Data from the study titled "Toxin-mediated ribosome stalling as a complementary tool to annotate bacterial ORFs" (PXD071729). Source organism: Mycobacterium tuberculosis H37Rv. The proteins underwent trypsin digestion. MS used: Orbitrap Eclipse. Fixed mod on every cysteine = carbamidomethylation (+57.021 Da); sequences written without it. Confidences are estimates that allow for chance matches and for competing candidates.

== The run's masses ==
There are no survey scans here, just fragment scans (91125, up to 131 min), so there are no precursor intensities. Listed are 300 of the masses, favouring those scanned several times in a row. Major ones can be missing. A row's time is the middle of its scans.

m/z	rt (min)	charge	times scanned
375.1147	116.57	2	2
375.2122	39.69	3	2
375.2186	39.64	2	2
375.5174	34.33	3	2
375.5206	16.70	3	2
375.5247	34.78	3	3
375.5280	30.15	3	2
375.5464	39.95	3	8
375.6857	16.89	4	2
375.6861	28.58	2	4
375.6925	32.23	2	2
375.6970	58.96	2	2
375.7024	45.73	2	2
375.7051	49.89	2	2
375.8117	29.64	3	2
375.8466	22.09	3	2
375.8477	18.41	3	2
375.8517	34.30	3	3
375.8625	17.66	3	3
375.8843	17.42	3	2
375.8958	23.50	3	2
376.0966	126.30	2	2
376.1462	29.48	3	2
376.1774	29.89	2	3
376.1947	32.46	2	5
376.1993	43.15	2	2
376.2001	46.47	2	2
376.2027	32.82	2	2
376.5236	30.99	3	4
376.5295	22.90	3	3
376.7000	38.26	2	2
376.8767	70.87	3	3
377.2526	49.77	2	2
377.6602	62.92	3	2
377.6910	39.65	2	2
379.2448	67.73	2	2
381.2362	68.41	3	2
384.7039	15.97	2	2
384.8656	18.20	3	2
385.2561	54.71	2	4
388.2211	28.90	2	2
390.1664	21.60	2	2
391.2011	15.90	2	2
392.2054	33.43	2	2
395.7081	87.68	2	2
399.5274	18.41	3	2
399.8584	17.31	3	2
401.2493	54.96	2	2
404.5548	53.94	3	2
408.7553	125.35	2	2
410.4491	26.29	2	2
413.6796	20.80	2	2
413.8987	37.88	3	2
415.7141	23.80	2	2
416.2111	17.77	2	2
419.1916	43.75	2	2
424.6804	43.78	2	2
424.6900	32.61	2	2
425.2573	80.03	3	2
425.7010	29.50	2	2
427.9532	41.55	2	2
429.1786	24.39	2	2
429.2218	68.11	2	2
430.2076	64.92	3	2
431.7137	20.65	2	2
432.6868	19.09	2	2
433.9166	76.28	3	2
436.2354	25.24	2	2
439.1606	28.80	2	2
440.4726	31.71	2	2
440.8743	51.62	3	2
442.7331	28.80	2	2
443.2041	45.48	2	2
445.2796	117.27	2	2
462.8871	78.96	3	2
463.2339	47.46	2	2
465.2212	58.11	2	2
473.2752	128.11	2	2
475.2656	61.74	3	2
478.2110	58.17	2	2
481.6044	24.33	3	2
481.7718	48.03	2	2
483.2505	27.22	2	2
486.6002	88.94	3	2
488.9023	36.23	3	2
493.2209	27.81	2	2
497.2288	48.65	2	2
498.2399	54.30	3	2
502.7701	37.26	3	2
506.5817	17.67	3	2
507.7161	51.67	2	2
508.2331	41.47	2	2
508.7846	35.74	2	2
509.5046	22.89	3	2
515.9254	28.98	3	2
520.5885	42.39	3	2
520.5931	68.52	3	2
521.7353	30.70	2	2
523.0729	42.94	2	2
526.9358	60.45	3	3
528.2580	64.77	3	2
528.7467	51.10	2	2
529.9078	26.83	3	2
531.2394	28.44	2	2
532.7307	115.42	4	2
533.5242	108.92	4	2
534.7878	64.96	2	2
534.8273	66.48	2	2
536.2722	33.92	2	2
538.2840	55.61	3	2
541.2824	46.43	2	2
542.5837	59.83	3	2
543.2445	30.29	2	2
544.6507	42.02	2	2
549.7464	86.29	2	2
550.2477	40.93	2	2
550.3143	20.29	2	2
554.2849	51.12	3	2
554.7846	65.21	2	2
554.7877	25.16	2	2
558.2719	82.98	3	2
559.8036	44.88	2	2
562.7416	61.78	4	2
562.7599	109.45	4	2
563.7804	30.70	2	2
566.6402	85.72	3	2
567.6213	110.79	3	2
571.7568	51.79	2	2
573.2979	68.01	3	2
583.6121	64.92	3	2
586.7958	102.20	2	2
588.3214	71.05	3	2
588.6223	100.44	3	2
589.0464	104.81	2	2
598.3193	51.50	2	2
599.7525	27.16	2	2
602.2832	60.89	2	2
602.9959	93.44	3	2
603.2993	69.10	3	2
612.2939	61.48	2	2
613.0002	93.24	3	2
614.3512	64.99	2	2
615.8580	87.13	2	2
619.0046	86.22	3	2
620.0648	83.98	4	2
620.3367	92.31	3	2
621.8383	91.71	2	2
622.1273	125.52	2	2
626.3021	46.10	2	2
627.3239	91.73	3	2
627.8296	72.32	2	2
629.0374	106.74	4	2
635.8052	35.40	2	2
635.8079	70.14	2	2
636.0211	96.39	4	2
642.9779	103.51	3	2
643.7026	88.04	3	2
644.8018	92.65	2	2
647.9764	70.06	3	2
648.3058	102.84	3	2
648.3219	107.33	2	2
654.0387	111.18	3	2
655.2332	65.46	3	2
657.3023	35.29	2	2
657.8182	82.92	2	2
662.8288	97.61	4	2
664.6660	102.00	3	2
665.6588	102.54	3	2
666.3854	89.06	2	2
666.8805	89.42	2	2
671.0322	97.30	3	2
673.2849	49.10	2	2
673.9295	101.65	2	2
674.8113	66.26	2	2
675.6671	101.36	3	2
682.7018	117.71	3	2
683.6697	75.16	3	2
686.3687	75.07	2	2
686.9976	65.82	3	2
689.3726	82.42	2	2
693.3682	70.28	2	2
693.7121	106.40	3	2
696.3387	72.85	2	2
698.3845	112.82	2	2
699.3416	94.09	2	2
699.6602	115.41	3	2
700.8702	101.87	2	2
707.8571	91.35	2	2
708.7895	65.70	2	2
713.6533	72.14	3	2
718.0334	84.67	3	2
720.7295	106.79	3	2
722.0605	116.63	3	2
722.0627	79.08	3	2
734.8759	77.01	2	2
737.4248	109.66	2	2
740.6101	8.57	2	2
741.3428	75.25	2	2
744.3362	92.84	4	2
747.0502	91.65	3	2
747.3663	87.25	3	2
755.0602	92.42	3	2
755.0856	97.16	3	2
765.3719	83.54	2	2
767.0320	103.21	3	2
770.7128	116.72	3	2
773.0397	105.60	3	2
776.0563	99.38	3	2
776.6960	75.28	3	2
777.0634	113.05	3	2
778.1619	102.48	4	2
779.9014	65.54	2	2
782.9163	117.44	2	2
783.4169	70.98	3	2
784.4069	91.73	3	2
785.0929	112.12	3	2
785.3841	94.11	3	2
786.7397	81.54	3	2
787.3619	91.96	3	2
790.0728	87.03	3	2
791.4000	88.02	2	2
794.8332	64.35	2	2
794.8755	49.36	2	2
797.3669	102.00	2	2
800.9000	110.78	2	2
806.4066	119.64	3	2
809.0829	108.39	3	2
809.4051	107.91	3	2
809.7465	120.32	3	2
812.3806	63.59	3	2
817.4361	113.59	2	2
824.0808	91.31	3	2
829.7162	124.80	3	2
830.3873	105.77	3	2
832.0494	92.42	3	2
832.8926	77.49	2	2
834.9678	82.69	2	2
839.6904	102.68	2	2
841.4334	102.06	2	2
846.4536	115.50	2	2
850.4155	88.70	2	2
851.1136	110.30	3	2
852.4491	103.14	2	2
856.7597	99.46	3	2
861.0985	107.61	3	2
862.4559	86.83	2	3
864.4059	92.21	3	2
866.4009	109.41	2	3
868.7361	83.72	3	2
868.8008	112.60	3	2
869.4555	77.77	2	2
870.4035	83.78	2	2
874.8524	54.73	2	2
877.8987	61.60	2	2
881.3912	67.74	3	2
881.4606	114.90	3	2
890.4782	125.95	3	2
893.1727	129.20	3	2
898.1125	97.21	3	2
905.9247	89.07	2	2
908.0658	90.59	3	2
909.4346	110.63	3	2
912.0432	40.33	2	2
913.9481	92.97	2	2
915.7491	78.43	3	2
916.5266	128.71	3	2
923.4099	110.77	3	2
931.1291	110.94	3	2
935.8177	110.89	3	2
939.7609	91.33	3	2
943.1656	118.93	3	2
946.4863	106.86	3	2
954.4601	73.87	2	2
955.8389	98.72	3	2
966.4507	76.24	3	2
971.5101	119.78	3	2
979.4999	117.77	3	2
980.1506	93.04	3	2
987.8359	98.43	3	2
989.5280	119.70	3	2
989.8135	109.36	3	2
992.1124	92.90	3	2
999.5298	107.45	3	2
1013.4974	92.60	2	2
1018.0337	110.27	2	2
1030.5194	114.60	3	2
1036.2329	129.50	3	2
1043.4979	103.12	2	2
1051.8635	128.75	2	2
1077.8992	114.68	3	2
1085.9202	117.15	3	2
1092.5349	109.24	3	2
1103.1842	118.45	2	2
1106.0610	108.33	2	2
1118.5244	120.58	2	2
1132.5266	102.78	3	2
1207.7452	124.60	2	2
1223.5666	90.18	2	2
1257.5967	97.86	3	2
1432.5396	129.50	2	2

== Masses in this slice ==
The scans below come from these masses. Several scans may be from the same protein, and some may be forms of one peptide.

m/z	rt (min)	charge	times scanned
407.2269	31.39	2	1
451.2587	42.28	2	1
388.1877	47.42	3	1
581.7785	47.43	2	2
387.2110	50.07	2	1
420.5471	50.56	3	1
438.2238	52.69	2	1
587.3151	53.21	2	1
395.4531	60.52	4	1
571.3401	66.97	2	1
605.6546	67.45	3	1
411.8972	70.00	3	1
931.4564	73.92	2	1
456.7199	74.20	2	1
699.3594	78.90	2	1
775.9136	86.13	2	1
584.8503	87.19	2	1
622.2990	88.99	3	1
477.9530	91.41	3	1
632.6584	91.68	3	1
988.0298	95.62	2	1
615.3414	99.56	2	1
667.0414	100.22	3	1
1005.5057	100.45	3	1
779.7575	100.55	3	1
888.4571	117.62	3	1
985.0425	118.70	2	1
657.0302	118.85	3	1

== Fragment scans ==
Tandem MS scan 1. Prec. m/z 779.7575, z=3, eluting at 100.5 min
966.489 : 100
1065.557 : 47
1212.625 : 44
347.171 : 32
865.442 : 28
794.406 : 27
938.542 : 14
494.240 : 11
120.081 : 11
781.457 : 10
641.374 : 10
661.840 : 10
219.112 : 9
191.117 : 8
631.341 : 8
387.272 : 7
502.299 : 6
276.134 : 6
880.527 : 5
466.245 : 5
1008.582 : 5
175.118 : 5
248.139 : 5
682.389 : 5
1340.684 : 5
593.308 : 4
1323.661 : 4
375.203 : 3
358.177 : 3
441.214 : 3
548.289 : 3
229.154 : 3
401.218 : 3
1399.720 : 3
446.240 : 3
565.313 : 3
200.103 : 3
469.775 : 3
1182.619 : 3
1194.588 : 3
Identified fragments: 175.118 is y1+ +R, 641.374 is y7+, 938.542 is y10+ +PSL, 469.775 is y10++, 1182.619 is y12+ +DE, 682.389 is b6+, 781.457 is b7+ +V, 880.527 is b8+ +V, 1008.582 is b9+ +Q, 1399.720 is b12+ +FDE, 565.313 is b5-H2O+, 120.081 is immonium F
Call: RLDTPVVVQFDEPSLPAALGGR (90%)
From: Cobalamin-independent methionine synthase MetE C-terminal/archaeal domain-containing protein (Rv3015c, I6YAW3)
Apparently also in the isolation window: FAQFVTAYEDIVR, 2+, precursor 779.90. Ions: 219.112 is b2+, 347.171 is b3+, 387.272 is y3+, 494.240 is b4+, 502.299 is y4+, 593.308 is b5+, 631.341 is y5+, 794.406 is y6+, 865.442 is y7+, 966.489 is y8+, 1065.557 is y9+, 1212.625 is y10+, 1340.684 is y11+

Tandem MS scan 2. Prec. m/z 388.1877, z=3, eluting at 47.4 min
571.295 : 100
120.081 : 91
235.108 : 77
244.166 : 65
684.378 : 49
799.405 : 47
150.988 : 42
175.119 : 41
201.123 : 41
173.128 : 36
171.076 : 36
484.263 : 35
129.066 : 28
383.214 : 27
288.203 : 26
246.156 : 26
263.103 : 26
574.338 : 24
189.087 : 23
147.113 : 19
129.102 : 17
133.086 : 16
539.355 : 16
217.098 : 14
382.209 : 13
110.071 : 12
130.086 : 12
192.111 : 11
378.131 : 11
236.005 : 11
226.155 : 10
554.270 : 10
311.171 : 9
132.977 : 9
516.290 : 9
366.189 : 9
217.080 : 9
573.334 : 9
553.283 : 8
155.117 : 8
Identified fragments: 175.119 is y1+ +R, 246.156 is y2+ +A, 383.214 is y3+ +H, 192.111 is y3++, 484.263 is y4+ +T, 571.295 is y5+ +S, 684.378 is y6+ +L, 799.405 is y7+ +D, 217.080 is b2+ +TD, 366.189 is y3-NH3+, 553.283 is y5-H2O+, 554.270 is y5-NH3+, 189.087 is a2+, 173.128 is int LS-CO, 201.123 is int LS, 235.108 is int DF-CO, 263.103 is int DF, 378.131 is int DFD, 110.071 is immonium H, 120.081 is immonium F
Call: TDFDLSTHAR (99%)
From: Glycine--tRNA ligase (glyQS, P9WFV7)

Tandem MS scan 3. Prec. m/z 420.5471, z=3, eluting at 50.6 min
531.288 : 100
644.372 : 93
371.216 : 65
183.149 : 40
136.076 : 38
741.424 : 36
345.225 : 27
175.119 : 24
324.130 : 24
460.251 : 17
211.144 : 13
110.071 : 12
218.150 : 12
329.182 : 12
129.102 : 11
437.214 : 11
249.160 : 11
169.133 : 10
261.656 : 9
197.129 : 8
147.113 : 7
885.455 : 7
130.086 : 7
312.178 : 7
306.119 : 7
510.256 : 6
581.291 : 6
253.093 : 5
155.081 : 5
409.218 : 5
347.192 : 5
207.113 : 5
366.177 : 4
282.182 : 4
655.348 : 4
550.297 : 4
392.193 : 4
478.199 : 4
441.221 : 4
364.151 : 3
Identified fragments: 147.113 is y1+ +K, 218.150 is y2+ +A, 347.192 is y3+ +E, 510.256 is y4+ +Y, 581.291 is y5+ +A, 324.130 is b3+ +ADH, 437.214 is b4+ +L, 550.297 is b5+ +I, 129.102 is y1-H2O+, 130.086 is y1-NH3+, 329.182 is y3-H2O+, 306.119 is b3-H2O+, 409.218 is a4+, 364.151 is int EAY, 366.177 is int DHL, 110.071 is immonium H, 136.076 is immonium Y
Call: ADHLIEAYEAK (99%)
From: Glycine--tRNA ligase (glyQS, P9WFV7)
Apparently also in the isolation window: VPLADAVR, 2+, precursor 420.75. Ions: 175.119 is y1+, 197.129 is b2+, 345.225 is y3+, 460.251 is y4+, 531.288 is y5+, 644.372 is y6+, 741.424 is y7+

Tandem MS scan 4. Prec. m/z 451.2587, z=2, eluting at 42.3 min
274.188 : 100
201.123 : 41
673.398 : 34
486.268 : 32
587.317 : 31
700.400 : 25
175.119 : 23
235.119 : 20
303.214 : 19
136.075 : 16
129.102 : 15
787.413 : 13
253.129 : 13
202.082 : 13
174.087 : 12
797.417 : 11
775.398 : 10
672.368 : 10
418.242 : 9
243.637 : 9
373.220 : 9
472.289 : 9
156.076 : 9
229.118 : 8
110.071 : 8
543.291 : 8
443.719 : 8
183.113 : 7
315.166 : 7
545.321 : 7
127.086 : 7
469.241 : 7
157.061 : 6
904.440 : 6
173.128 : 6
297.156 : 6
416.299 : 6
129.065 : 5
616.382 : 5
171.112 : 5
Identified fragments: 303.214 is y2+ +RK, 416.299 is y3+ +L, 616.382 is y5+ +AE, 673.398 is y6+ +G, 229.118 is b2+ +DL, 129.102 is y1-H2O+, 201.123 is a2+
Call: DLGAELRK (95%)
From: Glycine--tRNA ligase (glyQS, P9WFV7)
Apparently also in the isolation window: NSLTPDVR, 2+, precursor 451.24. Ions: 175.119 is y1+, 202.082 is b2+, 274.188 is y2+, 315.166 is b3+, 486.268 is y4+, 587.317 is y5+, 700.400 is y6+

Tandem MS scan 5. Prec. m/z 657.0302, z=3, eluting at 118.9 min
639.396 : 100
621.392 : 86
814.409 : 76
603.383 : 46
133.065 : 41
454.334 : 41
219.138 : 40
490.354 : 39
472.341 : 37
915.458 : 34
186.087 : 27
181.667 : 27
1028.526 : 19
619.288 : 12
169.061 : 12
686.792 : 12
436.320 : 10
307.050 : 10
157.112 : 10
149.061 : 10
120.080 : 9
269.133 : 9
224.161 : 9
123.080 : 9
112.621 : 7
Identified fragments: 814.409 is y7+, 915.458 is y8+ +T, 1028.526 is y9+ +L, 186.087 is b2+ +GQ, 169.061 is b2-NH3+, 120.080 is immonium F
Call: GQLFPLATLLTPNLDEAR (60%)
From: Hydroxymethylpyrimidine/phosphomethylpyrimidine kinase (thiD, P9WG77), if the peptide is right

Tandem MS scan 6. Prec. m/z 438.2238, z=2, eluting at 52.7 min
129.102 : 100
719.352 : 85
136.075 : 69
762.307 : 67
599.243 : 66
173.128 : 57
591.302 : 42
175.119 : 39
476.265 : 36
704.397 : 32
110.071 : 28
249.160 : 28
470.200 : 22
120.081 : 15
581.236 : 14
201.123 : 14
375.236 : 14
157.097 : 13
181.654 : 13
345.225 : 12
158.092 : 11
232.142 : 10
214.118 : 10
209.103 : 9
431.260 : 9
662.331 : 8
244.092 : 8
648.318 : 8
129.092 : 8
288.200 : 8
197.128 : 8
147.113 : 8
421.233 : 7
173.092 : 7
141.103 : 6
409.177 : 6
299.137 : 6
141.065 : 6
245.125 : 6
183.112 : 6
Identified fragments: 175.119 is y1+ +R, 232.142 is y2+ +G, 345.225 is y3+ +L, 476.265 is y4+ +M, 591.302 is y5+ +D, 662.331 is y6+ +A, 719.352 is y7+ +G, 157.097 is b2+ +GV, 214.118 is b3+ +G, 158.092 is y1-NH3+, 129.102 is a2+, 244.092 is int GAD
Call: GVGADMLGR (99%)
From: Cobalamin-independent methionine synthase MetE C-terminal/archaeal domain-containing protein (Rv3015c, I6YAW3)

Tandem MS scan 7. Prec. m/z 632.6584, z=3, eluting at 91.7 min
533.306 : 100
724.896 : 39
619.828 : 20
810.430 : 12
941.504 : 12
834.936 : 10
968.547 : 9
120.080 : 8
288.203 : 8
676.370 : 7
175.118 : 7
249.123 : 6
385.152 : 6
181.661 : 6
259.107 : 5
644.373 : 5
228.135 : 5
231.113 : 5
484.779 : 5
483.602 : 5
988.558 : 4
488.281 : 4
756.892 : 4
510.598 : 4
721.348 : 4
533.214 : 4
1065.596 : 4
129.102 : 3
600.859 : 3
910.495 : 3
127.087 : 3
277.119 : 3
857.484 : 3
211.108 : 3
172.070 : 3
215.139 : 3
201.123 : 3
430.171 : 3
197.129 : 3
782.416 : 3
Identified fragments: 175.118 is y1+ +R, 488.281 is y4+ +ELA, 910.495 is y8+, 619.828 is y11++ +GDR, 676.370 is y12++ +L, 724.896 is y13++ +P, 810.430 is y15++ +GN, 277.119 is b2+ +EF, 259.107 is b2-H2O+, 430.171 is b4-H2O+, 249.123 is a2+, 120.080 is immonium F
Call: EFGNPLGDRPPLDELAR (90%)
From: Anti-sigma-D factor RsdA (rsdA, P9WJ71)

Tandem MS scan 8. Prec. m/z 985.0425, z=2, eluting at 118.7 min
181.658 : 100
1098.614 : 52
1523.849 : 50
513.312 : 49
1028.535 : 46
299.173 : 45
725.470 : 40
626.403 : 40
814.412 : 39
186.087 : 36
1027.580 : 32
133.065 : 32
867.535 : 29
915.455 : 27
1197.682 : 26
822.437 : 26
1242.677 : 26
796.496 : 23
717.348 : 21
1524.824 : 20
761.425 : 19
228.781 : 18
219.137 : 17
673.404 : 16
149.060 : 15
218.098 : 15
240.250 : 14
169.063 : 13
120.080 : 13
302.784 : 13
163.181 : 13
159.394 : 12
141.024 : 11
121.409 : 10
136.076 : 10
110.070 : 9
Identified fragments: 717.348 is y6+, 814.412 is y7+ +P, 915.455 is y8+ +T, 1028.535 is y9+ +L, 1242.677 is y11+ +TL, 1523.849 is y14+ +PLA, 186.087 is b2+ +GQ, 299.173 is b3+ +L, 169.063 is b2-NH3+, 120.080 is immonium F
Call: GQLFPLATLLTPNLDEAR (90%)
From: Hydroxymethylpyrimidine/phosphomethylpyrimidine kinase (thiD, P9WG77)
Apparently also in the isolation window: LGPAITELATHVDDPLLVACAAVLPQLR, 3+, precursor 985.21. Ions: 626.403 is y5+, 725.470 is y6+, 1027.580 is y9+, 1098.614 is y10+, 1197.682 is y11+

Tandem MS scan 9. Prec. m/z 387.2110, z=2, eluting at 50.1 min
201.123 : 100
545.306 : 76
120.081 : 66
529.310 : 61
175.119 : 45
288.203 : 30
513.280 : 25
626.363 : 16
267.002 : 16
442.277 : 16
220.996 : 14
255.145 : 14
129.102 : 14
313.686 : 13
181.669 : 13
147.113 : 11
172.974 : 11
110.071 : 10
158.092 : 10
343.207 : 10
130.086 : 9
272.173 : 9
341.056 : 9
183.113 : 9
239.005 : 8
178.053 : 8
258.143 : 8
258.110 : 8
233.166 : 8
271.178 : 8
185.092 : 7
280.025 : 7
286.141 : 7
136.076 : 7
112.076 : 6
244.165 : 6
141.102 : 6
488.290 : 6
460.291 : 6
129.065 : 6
Relative to scan 4, the neutral mass is about 128.10 Da lighter. Moved by the same mass: that scan's y2+ to 175.119 (y1+ here), y3+ to 288.203 (y2+ here), y5+ to 488.290 (y4+ here), y6+ to 545.306 (y5+ here).
Identified fragments: 175.119 is y1+ +R, 288.203 is y2+ +L, 488.290 is y4+ +AE, 545.306 is y5+ +G, 286.141 is b3+ +DLG, 158.092 is y1-NH3+, 271.178 is y2-NH3+, 201.123 is a2+, 258.143 is a3+, 129.065 is int GA, 258.110 is int GAE
Call: DLGAELR (95%)
From: Glycine--tRNA ligase (glyQS, P9WFV7)
Apparently also in the isolation window: FPSVAPR, 2+, precursor 387.22. Ions: 272.173 is y2+, 343.207 is y3+, 442.277 is y4+, 529.310 is y5+, 626.363 is y6+

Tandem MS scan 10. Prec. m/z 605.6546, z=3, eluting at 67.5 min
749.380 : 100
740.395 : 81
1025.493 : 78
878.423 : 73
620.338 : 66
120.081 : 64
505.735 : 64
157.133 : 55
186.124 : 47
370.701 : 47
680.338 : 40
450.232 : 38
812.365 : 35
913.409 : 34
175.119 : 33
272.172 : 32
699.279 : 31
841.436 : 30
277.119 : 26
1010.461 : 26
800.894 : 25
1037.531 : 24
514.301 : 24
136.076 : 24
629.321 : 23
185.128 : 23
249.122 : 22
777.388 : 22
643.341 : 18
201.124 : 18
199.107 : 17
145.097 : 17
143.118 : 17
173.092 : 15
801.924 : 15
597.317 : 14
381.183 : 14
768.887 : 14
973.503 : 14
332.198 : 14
Identified fragments: 175.119 is y1+ +R, 514.301 is y4+ +EPL, 643.341 is y5+ +E, 740.395 is y6+ +P, 370.701 is y6++, 841.436 is y7+ +T, 201.124 is b2+ +IS, 680.338 is b6+, 777.388 is b7+ +P, 973.503 is b9+ +PV
Call: ISLHNDPPVTPEEPLR isolated at M+1 (98%)
From: Conserved protein (Rv0552, O06418)

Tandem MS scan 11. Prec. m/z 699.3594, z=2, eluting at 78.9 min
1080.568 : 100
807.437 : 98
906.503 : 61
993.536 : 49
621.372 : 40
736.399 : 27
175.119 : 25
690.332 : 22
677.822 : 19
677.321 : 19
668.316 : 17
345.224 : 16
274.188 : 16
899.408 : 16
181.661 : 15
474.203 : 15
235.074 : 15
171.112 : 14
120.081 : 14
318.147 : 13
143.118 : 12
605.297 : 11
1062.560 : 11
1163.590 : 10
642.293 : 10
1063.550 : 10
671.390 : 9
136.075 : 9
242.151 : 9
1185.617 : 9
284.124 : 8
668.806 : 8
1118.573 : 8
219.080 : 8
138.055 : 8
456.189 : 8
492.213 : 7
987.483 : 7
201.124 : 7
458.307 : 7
Identified fragments: 175.119 is y1+ +R, 274.188 is y2+ +V, 345.224 is y3+ +A, 458.307 is y4+ +L, 621.372 is y5+ +Y, 736.399 is y6+ +D, 807.437 is y7+ +A, 906.503 is y8+ +V, 993.536 is y9+ +S, 1080.568 is y10+ +S, 171.112 is b2+ +VA, 318.147 is b3+ +M[Oxidation], 492.213 is b5+ +SS, 1062.560 is y10-H2O+, 1063.550 is y10-NH3+, 605.297 is y11-H2O++, 474.203 is b5-H2O+, 143.118 is a2+, 219.080 is int AM[Oxidation], 235.074 is int M[Oxidation]S, 136.075 is immonium Y
Call: VAM[Oxidation]SSVADYLAVR (99%)
From: Glycine--tRNA ligase (glyQS, P9WFV7)

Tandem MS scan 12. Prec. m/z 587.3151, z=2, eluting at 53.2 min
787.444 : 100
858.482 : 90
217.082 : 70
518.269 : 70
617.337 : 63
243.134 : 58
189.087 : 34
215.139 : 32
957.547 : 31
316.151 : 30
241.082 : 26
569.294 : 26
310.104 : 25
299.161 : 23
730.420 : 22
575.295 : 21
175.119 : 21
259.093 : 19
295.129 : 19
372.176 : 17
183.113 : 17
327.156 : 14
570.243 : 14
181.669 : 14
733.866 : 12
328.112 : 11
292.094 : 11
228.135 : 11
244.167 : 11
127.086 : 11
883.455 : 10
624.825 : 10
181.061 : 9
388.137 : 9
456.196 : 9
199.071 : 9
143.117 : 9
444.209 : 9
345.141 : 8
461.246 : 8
Identified fragments: 175.119 is y1+ +R, 461.246 is y4+ +ANT, 518.269 is y5+ +G, 617.337 is y6+ +V, 730.420 is y7+ +L, 787.444 is y8+ +G, 858.482 is y9+ +A, 957.547 is y10+ +V, 217.082 is b2+ +SE, 316.151 is b3+ +V, 444.209 is b5+ +AG, 199.071 is b2-H2O+, 189.087 is a2+, 228.135 is int VAG
Call: SEVAGLVGANTR (99%)
From: Conserved protein (Rv0552, O06418)

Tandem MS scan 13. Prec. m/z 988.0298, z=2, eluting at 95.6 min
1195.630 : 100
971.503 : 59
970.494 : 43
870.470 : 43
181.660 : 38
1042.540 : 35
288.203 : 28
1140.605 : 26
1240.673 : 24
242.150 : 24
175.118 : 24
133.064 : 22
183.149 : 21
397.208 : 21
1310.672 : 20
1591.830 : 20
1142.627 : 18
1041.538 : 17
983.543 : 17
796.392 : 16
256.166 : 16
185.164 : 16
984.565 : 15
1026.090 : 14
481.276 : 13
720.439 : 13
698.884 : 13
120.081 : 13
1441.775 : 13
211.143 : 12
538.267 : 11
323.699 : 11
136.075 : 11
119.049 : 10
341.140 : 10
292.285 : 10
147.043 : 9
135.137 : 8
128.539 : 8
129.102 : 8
Identified fragments: 175.118 is y1+ +R, 288.203 is y2+ +L, 870.470 is y8+, 983.543 is y9+ +I, 1195.630 is y11+ +PD, 1310.672 is y12+ +D, 1591.830 is y15+ +PIA, 256.166 is b3+ +AAL, 481.276 is b5+ +QP, 397.208 is int PIAD
Call: AALQPIADPDIPAEAVDLR (99%)
From: NAD-capped RNA hydrolase NudC (nudC, P9WIX5)

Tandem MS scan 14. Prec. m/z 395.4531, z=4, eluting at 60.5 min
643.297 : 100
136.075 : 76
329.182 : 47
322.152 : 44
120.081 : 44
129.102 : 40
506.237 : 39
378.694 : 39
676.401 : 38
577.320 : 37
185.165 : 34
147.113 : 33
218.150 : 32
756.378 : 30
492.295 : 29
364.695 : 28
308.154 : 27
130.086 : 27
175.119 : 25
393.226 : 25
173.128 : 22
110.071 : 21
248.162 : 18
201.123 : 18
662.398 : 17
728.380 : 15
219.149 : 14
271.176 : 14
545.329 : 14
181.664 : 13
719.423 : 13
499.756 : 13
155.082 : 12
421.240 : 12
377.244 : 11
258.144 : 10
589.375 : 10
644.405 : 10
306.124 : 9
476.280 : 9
Compared with scan 3, this peptide measures about 319.16 Da heavier. Recurring here: scan 3's y1+ and y2+. Moved by the same mass: that scan's b3+ to 643.297 (b5+ here), b4+ to 756.378 (b6+ here).
Identified fragments: 147.113 is y1+ +K, 218.150 is y2+ +A, 506.237 is b4+, 643.297 is b5+ +H, 322.152 is b5++, 756.378 is b6+ +L, 378.694 is b6++, 499.756 is b8++ +IE, 129.102 is y1-H2O+, 130.086 is y1-NH3+, 201.123 is y2-NH3+, 329.182 is y3-H2O+, 728.380 is a6+, 110.071 is immonium H, 136.075 is immonium Y
Call: YRADHLIEAYEAK (99%)
From: Glycine--tRNA ligase (glyQS, P9WFV7)

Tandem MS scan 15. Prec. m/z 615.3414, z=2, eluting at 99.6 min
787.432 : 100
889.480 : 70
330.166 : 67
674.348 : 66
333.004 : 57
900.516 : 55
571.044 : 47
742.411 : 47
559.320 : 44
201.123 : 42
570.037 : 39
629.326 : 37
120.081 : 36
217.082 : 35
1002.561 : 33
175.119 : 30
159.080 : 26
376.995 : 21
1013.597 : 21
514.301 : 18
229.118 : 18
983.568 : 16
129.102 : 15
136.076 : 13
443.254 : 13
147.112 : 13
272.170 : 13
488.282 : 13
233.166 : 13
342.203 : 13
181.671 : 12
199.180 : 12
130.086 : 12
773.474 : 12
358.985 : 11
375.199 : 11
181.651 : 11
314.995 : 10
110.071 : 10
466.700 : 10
Identified fragments: 175.119 is y1+ +R, 375.199 is y3+ +AE, 488.282 is y4+ +L, 559.320 is y5+ +A, 674.348 is y6+ +D, 787.432 is y7+ +L, 900.516 is y8+ +L, 1013.597 is y9+ +L, 217.082 is b2+ +TD, 330.166 is b3+ +L, 443.254 is b4+ +L
Call: TDLLLDALAER (99%)
From: Anti-sigma-D factor RsdA (rsdA, P9WJ71)
Apparently also in the isolation window: EVIFLDELPR, 2+, precursor 615.84. Ions: 229.118 is b2+, 272.170 is y2+, 342.203 is b3+, 514.301 is y4+, 629.326 is y5+, 742.411 is y6+, 889.480 is y7+, 1002.561 is y8+

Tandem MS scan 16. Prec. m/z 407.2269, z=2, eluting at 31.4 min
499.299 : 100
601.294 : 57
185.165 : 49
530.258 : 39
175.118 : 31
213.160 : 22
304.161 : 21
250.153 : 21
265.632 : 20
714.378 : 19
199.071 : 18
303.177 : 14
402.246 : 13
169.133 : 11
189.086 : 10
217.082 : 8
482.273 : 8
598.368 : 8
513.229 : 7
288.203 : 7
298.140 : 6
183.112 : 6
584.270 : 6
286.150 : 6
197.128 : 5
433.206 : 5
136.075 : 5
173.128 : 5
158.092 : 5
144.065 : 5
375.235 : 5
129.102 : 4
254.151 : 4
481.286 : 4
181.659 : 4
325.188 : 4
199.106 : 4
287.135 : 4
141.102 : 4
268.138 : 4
Identified fragments: 175.118 is y1+ +R, 304.161 is y2+ +E, 433.206 is y3+ +E, 530.258 is y4+ +P, 265.632 is y4++, 601.294 is y5+ +A, 714.378 is y6+ +L, 213.160 is b2+ +VL, 158.092 is y1-NH3+, 286.150 is y2-H2O+, 287.135 is y2-NH3+, 513.229 is y4-NH3+, 584.270 is y5-NH3+, 185.165 is a2+, 298.140 is int APE
Call: VLAPEER (99%)
From: Conserved protein (Rv0552, O06418)
Apparently also in the isolation window: DTVPVGAR, 2+, precursor 407.72. Ions: 217.082 is b2+, 303.177 is y3+, 402.246 is y4+, 499.299 is y5+, 598.368 is y6+

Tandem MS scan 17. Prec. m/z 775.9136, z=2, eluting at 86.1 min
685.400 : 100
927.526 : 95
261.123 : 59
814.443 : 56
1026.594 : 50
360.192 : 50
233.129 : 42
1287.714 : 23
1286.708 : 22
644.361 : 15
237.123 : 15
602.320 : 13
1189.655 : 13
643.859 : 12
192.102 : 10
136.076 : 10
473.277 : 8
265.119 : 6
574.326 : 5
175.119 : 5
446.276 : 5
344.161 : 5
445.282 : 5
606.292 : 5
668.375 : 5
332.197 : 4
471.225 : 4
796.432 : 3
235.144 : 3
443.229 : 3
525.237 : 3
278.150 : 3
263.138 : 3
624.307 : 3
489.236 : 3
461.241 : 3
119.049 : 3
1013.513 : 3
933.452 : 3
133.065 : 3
Identified fragments: 175.119 is y1+ +R, 446.276 is y4+ +GLT, 685.400 is y7+ +PAA, 814.443 is y8+ +E, 927.526 is y9+ +I, 1026.594 is y10+ +V, 1189.655 is y11+ +Y, 1286.708 is y12+ +P, 643.859 is y12++, 265.119 is b2+ +YT, 525.237 is b4+ +PY, 624.307 is b5+ +V, 668.375 is y7-NH3+, 796.432 is y8-H2O+, 344.161 is b3-H2O+, 606.292 is b5-H2O+, 237.123 is a2+, 233.129 is int PY-CO, 235.144 is int YV-CO, 261.123 is int PY, 263.138 is int YV, 360.192 is int PYV, 461.241 is int TPYV, 473.277 is int PYVI, 602.320 is int PYVIE, 136.076 is immonium Y, 644.361 is y12++ 13C, 1287.714 is y12+ 13C
Call: YTPYVIEPAAGLTR (99%)
From: Glycine--tRNA ligase (glyQS, P9WFV7)

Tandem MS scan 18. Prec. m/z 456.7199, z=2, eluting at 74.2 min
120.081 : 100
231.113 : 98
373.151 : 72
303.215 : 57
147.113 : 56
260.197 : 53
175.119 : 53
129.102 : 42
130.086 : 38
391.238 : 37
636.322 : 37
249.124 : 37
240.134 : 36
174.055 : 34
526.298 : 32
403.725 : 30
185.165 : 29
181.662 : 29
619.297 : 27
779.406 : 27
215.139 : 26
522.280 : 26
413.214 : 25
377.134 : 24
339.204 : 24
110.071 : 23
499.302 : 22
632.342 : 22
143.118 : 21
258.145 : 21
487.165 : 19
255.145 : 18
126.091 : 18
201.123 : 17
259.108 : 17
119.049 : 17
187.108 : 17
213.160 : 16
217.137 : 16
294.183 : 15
Identified fragments: 147.113 is y1+ +K, 260.197 is y2+ +L, 391.238 is y3+ +M, 522.280 is y4+ +M, 636.322 is y5+ +N, 129.102 is y1-H2O+, 130.086 is y1-NH3+, 619.297 is y5-NH3+, 259.108 is b2-H2O+, 373.151 is b3-H2O+, 249.124 is a2+, 377.134 is int NMM, 120.081 is immonium F
Call: EFNMMLK (99%)
From: Glycine--tRNA ligase (glyQS, P9WFV7)

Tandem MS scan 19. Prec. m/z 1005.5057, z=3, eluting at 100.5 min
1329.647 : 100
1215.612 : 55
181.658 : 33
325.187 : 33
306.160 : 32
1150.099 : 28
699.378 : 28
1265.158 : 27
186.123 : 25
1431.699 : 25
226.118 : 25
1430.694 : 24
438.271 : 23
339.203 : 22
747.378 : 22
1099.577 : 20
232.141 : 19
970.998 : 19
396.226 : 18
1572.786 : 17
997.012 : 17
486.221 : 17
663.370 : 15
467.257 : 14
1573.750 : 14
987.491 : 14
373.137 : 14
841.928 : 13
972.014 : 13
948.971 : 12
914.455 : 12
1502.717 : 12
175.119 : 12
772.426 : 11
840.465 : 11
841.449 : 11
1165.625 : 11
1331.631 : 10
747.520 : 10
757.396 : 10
Identified fragments: 175.119 is y1+ +R, 232.141 is y2+ +G, 772.426 is y8+, 699.378 is y14++, 914.455 is y18++, 970.998 is y19++ +L, 1099.577 is y22++ +GTV, 1150.099 is y23++ +T, 1215.612 is y24++ +M, 1265.158 is y25++ +V, 373.137 is b4+, 486.221 is b5+ +L, 1502.717 is b15+
Call: ADADLVMTGTVLTVDDARPTAEAIAVADGR (90%)
From: Conserved protein (Rv0552, O06418)

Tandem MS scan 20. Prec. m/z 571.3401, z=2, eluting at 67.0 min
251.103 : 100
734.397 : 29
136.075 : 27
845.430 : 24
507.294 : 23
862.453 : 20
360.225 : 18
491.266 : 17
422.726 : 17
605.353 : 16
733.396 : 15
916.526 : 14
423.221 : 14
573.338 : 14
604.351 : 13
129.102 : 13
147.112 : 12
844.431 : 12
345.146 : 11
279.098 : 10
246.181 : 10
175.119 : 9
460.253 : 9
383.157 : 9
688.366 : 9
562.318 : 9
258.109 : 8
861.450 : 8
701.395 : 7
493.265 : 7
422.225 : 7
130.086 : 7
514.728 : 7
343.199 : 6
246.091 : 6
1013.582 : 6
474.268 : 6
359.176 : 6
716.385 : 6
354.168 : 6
Identified fragments: 147.112 is y1+ +K, 916.526 is y9+, 1013.582 is y10+ +P, 507.294 is y10++, 129.102 is y1-H2O+, 130.086 is y1-NH3+
Call: KPPFGIGQIGK (90%)
From: Glycine--tRNA ligase (glyQS, P9WFV7)
Apparently also in the isolation window: DYQELMNVK, 2+, precursor 570.27. Ions: 246.181 is y2+, 279.098 is b2+, 360.225 is y3+, 491.266 is y4+, 604.351 is y5+, 733.396 is y6+, 861.450 is y7+

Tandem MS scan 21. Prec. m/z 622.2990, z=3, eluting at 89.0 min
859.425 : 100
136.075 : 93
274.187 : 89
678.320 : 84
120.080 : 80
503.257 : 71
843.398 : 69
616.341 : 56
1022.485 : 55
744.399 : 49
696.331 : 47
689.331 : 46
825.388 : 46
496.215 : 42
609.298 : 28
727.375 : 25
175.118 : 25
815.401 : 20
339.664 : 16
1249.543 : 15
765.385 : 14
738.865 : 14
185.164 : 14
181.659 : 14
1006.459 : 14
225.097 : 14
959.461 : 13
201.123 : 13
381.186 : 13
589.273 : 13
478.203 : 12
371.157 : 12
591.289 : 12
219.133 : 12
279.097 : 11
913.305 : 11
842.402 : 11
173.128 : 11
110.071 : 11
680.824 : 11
Identified fragments: 175.118 is y1+ +R, 274.187 is y2+ +V, 503.257 is y4+ +ND, 616.341 is y5+ +I, 744.399 is y6+ +Q, 859.425 is y7+ +D, 1022.485 is y8+ +Y, 225.097 is b2+ +HS, 381.186 is b4+ +GV, 496.215 is b5+ +D, 609.298 is b6+ +L, 696.331 is b7+ +S, 843.398 is b8+ +F, 1006.459 is b9+ +Y, 1249.543 is b11+ +DQ, 727.375 is y6-NH3+, 842.402 is y7-NH3+, 478.203 is b5-H2O+, 591.289 is b6-H2O+, 678.320 is b7-H2O+, 339.664 is b7-H2O++, 825.388 is b8-H2O+, 815.401 is a8+, 173.128 is int LS-CO, 201.123 is int LS, 279.097 is int YD, 110.071 is immonium H, 120.080 is immonium F, 136.075 is immonium Y
Call: HSGVDLSFYDQINDVR (99%)
From: Glycine--tRNA ligase (glyQS, P9WFV7)

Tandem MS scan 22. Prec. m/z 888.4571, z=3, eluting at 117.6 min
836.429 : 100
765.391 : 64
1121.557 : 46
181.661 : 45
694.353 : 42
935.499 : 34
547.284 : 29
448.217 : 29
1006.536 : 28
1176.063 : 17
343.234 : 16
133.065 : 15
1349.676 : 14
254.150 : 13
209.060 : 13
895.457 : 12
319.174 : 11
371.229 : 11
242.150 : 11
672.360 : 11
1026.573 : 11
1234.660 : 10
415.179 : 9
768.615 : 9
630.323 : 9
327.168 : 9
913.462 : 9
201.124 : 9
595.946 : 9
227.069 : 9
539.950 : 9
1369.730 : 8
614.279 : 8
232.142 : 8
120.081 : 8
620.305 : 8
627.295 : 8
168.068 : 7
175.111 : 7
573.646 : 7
Identified fragments: 232.142 is y2+ +GR, 319.174 is y3+ +S, 448.217 is y4+ +E, 547.284 is y5+ +V, 694.353 is y6+ +F, 765.391 is y7+ +A, 836.429 is y8+ +A, 935.499 is y9+ +V, 1006.536 is y10+ +A, 1121.557 is y11+ +D, 1234.660 is y12+ +L, 1349.676 is y13+ +D, 201.124 is b2+ +IS, 371.229 is b4+ +AV, 672.360 is b7+ +SVD, 254.150 is b3-H2O+, 913.462 is b10-H2O+, 343.234 is a4+, 242.150 is int LQ, 120.081 is immonium F
Call: ISAVSVDASTLQAADLDAVAAFVESGR (99%)
From: Cobalamin-independent methionine synthase MetE C-terminal/archaeal domain-containing protein (Rv3015c, I6YAW3)

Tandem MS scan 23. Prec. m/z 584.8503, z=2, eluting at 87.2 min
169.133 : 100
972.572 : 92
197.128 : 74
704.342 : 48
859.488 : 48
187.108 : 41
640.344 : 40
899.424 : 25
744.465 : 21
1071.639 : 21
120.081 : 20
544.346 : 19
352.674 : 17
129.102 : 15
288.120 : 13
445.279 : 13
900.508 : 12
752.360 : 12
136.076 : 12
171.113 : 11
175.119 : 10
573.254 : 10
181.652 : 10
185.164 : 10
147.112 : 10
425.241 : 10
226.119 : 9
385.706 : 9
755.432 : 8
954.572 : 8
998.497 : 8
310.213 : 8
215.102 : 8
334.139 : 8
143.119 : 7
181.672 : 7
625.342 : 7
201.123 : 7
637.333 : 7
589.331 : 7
Identified fragments: 147.112 is y1+ +K, 445.279 is y4+ +NLA, 544.346 is y5+ +V, 744.465 is y7+ +TV, 859.488 is y8+ +D, 972.572 is y9+ +I, 1071.639 is y10+ +V, 197.128 is b2+ +PV, 310.213 is b3+ +I, 425.241 is b4+ +D, 129.102 is y1-H2O+, 201.123 is y2-NH3+, 954.572 is y9-H2O+, 169.133 is a2+
Call: PVIDTVVNLAK (99%)
From: Glycine--tRNA ligase (glyQS, P9WFV7)

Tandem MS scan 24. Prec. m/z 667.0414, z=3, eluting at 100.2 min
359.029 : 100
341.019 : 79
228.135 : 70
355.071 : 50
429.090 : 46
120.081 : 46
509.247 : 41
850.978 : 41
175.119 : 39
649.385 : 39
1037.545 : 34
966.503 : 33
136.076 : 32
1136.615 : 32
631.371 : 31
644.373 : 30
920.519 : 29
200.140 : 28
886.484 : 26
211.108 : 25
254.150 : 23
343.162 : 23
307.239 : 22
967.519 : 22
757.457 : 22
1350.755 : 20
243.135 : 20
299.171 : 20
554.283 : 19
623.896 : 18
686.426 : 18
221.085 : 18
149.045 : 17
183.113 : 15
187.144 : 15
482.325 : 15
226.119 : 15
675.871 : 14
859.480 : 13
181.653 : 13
Identified fragments: 175.119 is y1+ +R, 554.283 is y5+, 966.503 is y9+, 1037.545 is y10+ +A, 1136.615 is y11+ +V, 1350.755 is y13+ +TL, 675.871 is y13++, 850.978 is y17++, 886.484 is y18++ +A, 228.135 is b2+ +VQ, 299.171 is b3+ +A, 211.108 is b2-NH3+, 200.140 is a2+, 226.119 is int APG, 254.150 is int GPV
Call: VQAPGPVTLVAGLELANGHR (90%)
From: Cobalamin-independent methionine synthase MetE C-terminal/archaeal domain-containing protein (Rv3015c, I6YAW3)

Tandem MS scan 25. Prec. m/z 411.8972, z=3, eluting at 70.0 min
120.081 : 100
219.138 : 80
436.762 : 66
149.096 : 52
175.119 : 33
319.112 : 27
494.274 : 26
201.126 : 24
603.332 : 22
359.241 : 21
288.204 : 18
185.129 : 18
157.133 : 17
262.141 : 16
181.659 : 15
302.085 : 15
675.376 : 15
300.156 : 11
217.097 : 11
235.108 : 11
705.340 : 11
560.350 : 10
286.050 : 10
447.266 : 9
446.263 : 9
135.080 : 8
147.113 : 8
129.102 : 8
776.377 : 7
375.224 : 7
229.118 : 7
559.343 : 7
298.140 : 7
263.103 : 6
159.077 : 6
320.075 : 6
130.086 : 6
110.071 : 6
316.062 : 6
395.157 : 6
Identified fragments: 175.119 is y1+ +R, 603.332 is y5+, 436.762 is y7++ +IR, 494.274 is y8++ +D, 120.081 is immonium F
Call: FVDIRPVTMR (90%)
From: Conserved protein (Rv0552, O06418)

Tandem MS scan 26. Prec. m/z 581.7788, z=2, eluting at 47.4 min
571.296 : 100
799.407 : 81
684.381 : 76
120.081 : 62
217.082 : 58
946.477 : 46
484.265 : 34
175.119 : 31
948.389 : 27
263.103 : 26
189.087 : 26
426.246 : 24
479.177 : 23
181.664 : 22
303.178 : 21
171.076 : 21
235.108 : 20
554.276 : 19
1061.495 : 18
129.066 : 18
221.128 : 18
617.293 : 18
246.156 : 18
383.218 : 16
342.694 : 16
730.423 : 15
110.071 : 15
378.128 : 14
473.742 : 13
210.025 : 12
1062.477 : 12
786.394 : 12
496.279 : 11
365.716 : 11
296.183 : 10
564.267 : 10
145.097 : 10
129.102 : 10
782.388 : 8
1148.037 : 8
The same neutral mass as scan 2, in a different charge state and at about the same time. The peaks in common include that scan's b2+, y1+, y2+, y3+, y4+, y5+, y6+ and y7+.
Identified fragments: 175.119 is y1+ +R, 246.156 is y2+ +A, 383.218 is y3+ +H, 484.265 is y4+ +T, 571.296 is y5+ +S, 684.381 is y6+ +L, 342.694 is y6++, 799.407 is y7+ +D, 946.477 is y8+ +F, 473.742 is y8++, 1061.495 is y9+ +D, 217.082 is b2+ +TD, 479.177 is b4+ +FD, 782.388 is y7-NH3+, 189.087 is a2+, 235.108 is int DF-CO, 263.103 is int DF, 378.128 is int DFD, 110.071 is immonium H, 120.081 is immonium F
Call: TDFDLSTHAR (99%)
From: Glycine--tRNA ligase (glyQS, P9WFV7)

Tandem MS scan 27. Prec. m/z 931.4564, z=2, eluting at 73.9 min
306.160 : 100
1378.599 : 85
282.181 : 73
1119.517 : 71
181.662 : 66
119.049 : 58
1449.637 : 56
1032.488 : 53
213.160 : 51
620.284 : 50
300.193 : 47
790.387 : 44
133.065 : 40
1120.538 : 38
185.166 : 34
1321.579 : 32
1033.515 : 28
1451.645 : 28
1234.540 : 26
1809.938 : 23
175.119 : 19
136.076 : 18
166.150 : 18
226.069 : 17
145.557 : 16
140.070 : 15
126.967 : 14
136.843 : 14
Identified fragments: 175.119 is y1+ +R, 306.160 is y2+ +M, 620.284 is y5+ +QAD, 790.387 is y7+ +GI, 1032.488 is y11+, 1119.517 is y12+ +S, 1234.540 is y13+ +D, 1321.579 is y14+ +S, 1378.599 is y15+ +G, 1449.637 is y16+ +A, 213.160 is b2+ +VL, 300.193 is b3+ +S, 282.181 is b3-H2O+, 185.166 is a2+
Call: VLSIAGSDSGGGAGIQADMR (99%)
From: Hydroxymethylpyrimidine/phosphomethylpyrimidine kinase (thiD, P9WG77)

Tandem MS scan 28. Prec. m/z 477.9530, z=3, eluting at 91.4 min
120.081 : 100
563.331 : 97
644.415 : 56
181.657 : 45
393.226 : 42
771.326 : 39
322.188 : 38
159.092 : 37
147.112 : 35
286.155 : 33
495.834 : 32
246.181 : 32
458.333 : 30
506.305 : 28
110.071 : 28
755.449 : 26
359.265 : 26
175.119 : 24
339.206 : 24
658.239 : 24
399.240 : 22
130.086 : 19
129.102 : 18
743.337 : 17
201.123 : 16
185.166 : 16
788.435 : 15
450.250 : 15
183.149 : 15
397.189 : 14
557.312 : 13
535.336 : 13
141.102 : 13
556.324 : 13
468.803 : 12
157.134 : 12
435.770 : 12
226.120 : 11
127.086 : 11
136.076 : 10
Identified fragments: 147.112 is y1+ +K, 246.181 is y2+ +V, 359.265 is y3+ +L, 458.333 is y4+ +V, 644.415 is y5+ +W, 322.188 is b3+ +ALH, 393.226 is b4+ +A, 506.305 is b5+ +L, 563.331 is b6+ +G, 788.435 is b8+ +PQ, 129.102 is y1-H2O+, 130.086 is y1-NH3+, 755.449 is y6-NH3+, 157.134 is a2+, 535.336 is a6+, 226.120 is int PQ, 286.155 is int WV, 399.240 is int WVL, 110.071 is immonium H, 159.092 is immonium W
Call: ALHALGPQWVLVK (99%)
From: Hydroxymethylpyrimidine/phosphomethylpyrimidine kinase (thiD, P9WG77)

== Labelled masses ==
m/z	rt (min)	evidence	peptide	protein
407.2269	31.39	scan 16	VLAPEER	Conserved protein (O06418)
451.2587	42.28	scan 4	DLGAELRK	glyQS
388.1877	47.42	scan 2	TDFDLSTHAR	glyQS
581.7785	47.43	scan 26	TDFDLSTHAR	glyQS
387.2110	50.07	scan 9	DLGAELR	glyQS
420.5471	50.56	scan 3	ADHLIEAYEAK	glyQS
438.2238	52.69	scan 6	GVGADMLGR	Cobalamin-independent methionine synthase MetE C-terminal/archaeal domain-containing protein (I6YAW3)
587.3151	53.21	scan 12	SEVAGLVGANTR	Conserved protein (O06418)
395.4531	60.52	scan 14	YRADHLIEAYEAK	glyQS
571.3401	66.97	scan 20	KPPFGIGQIGK	glyQS
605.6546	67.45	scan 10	ISLHNDPPVTPEEPLR isolated at M+1	Conserved protein (O06418)
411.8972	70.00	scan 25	FVDIRPVTMR	Conserved protein (O06418)
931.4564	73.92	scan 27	VLSIAGSDSGGGAGIQADMR	thiD
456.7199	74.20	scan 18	EFNMMLK	glyQS
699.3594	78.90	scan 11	VAM[Oxidation]SSVADYLAVR	glyQS
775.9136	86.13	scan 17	YTPYVIEPAAGLTR	glyQS
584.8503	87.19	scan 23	PVIDTVVNLAK	glyQS
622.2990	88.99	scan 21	HSGVDLSFYDQINDVR	glyQS
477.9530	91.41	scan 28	ALHALGPQWVLVK	thiD
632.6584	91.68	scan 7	EFGNPLGDRPPLDELAR	rsdA
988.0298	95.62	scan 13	AALQPIADPDIPAEAVDLR	nudC
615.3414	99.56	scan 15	TDLLLDALAER	rsdA
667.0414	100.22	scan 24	VQAPGPVTLVAGLELANGHR	Cobalamin-independent methionine synthase MetE C-terminal/archaeal domain-containing protein (I6YAW3)
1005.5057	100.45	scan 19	ADADLVMTGTVLTVDDARPTAEAIAVADGR	Conserved protein (O06418)
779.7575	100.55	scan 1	RLDTPVVVQFDEPSLPAALGGR	Cobalamin-independent methionine synthase MetE C-terminal/archaeal domain-containing protein (I6YAW3)
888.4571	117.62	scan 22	ISAVSVDASTLQAADLDAVAAFVESGR	Cobalamin-independent methionine synthase MetE C-terminal/archaeal domain-containing protein (I6YAW3)
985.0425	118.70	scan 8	GQLFPLATLLTPNLDEAR	thiD
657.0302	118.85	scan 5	GQLFPLATLLTPNLDEAR (uncertain)	thiD, if the peptide is right

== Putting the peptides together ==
- Scans 1, 6, 22 and 24: 4 peptides of Cobalamin-independent methionine synthase MetE C-terminal/archaeal domain-containing protein (Rv3015c, I6YAW3). These scans cover residues 43-51, 110-129, 158-179 and 231-257 of its 337 residues.
- Scans 2, 3, 4, 9, 11, 14, 17, 18, 20, 21, 23 and 26: 11 peptides of Glycine--tRNA ligase (glyQS, P9WFV7). These scans cover residues 7-17, 101-113, 141-147, 184-194, 292-331, 387-394 and 447-459 of its 463 residues.
- Scans 7 and 15: 2 peptides of Anti-sigma-D factor RsdA (rsdA, P9WJ71). These scans cover residues 3-30 of its 299 residues.
- Scans 8, 27 and 28: 3 peptides of Hydroxymethylpyrimidine/phosphomethylpyrimidine kinase (thiD, P9WG77). These scans cover residues 16-35, 138-155 and 174-186 of its 275 residues. Scan 5 may belong here too.
- Scans 10, 12, 16, 19 and 25: 5 peptides of Conserved protein (Rv0552, O06418). These scans cover residues 2-31, 39-50, 81-90, 430-445 and 460-466 of its 534 residues.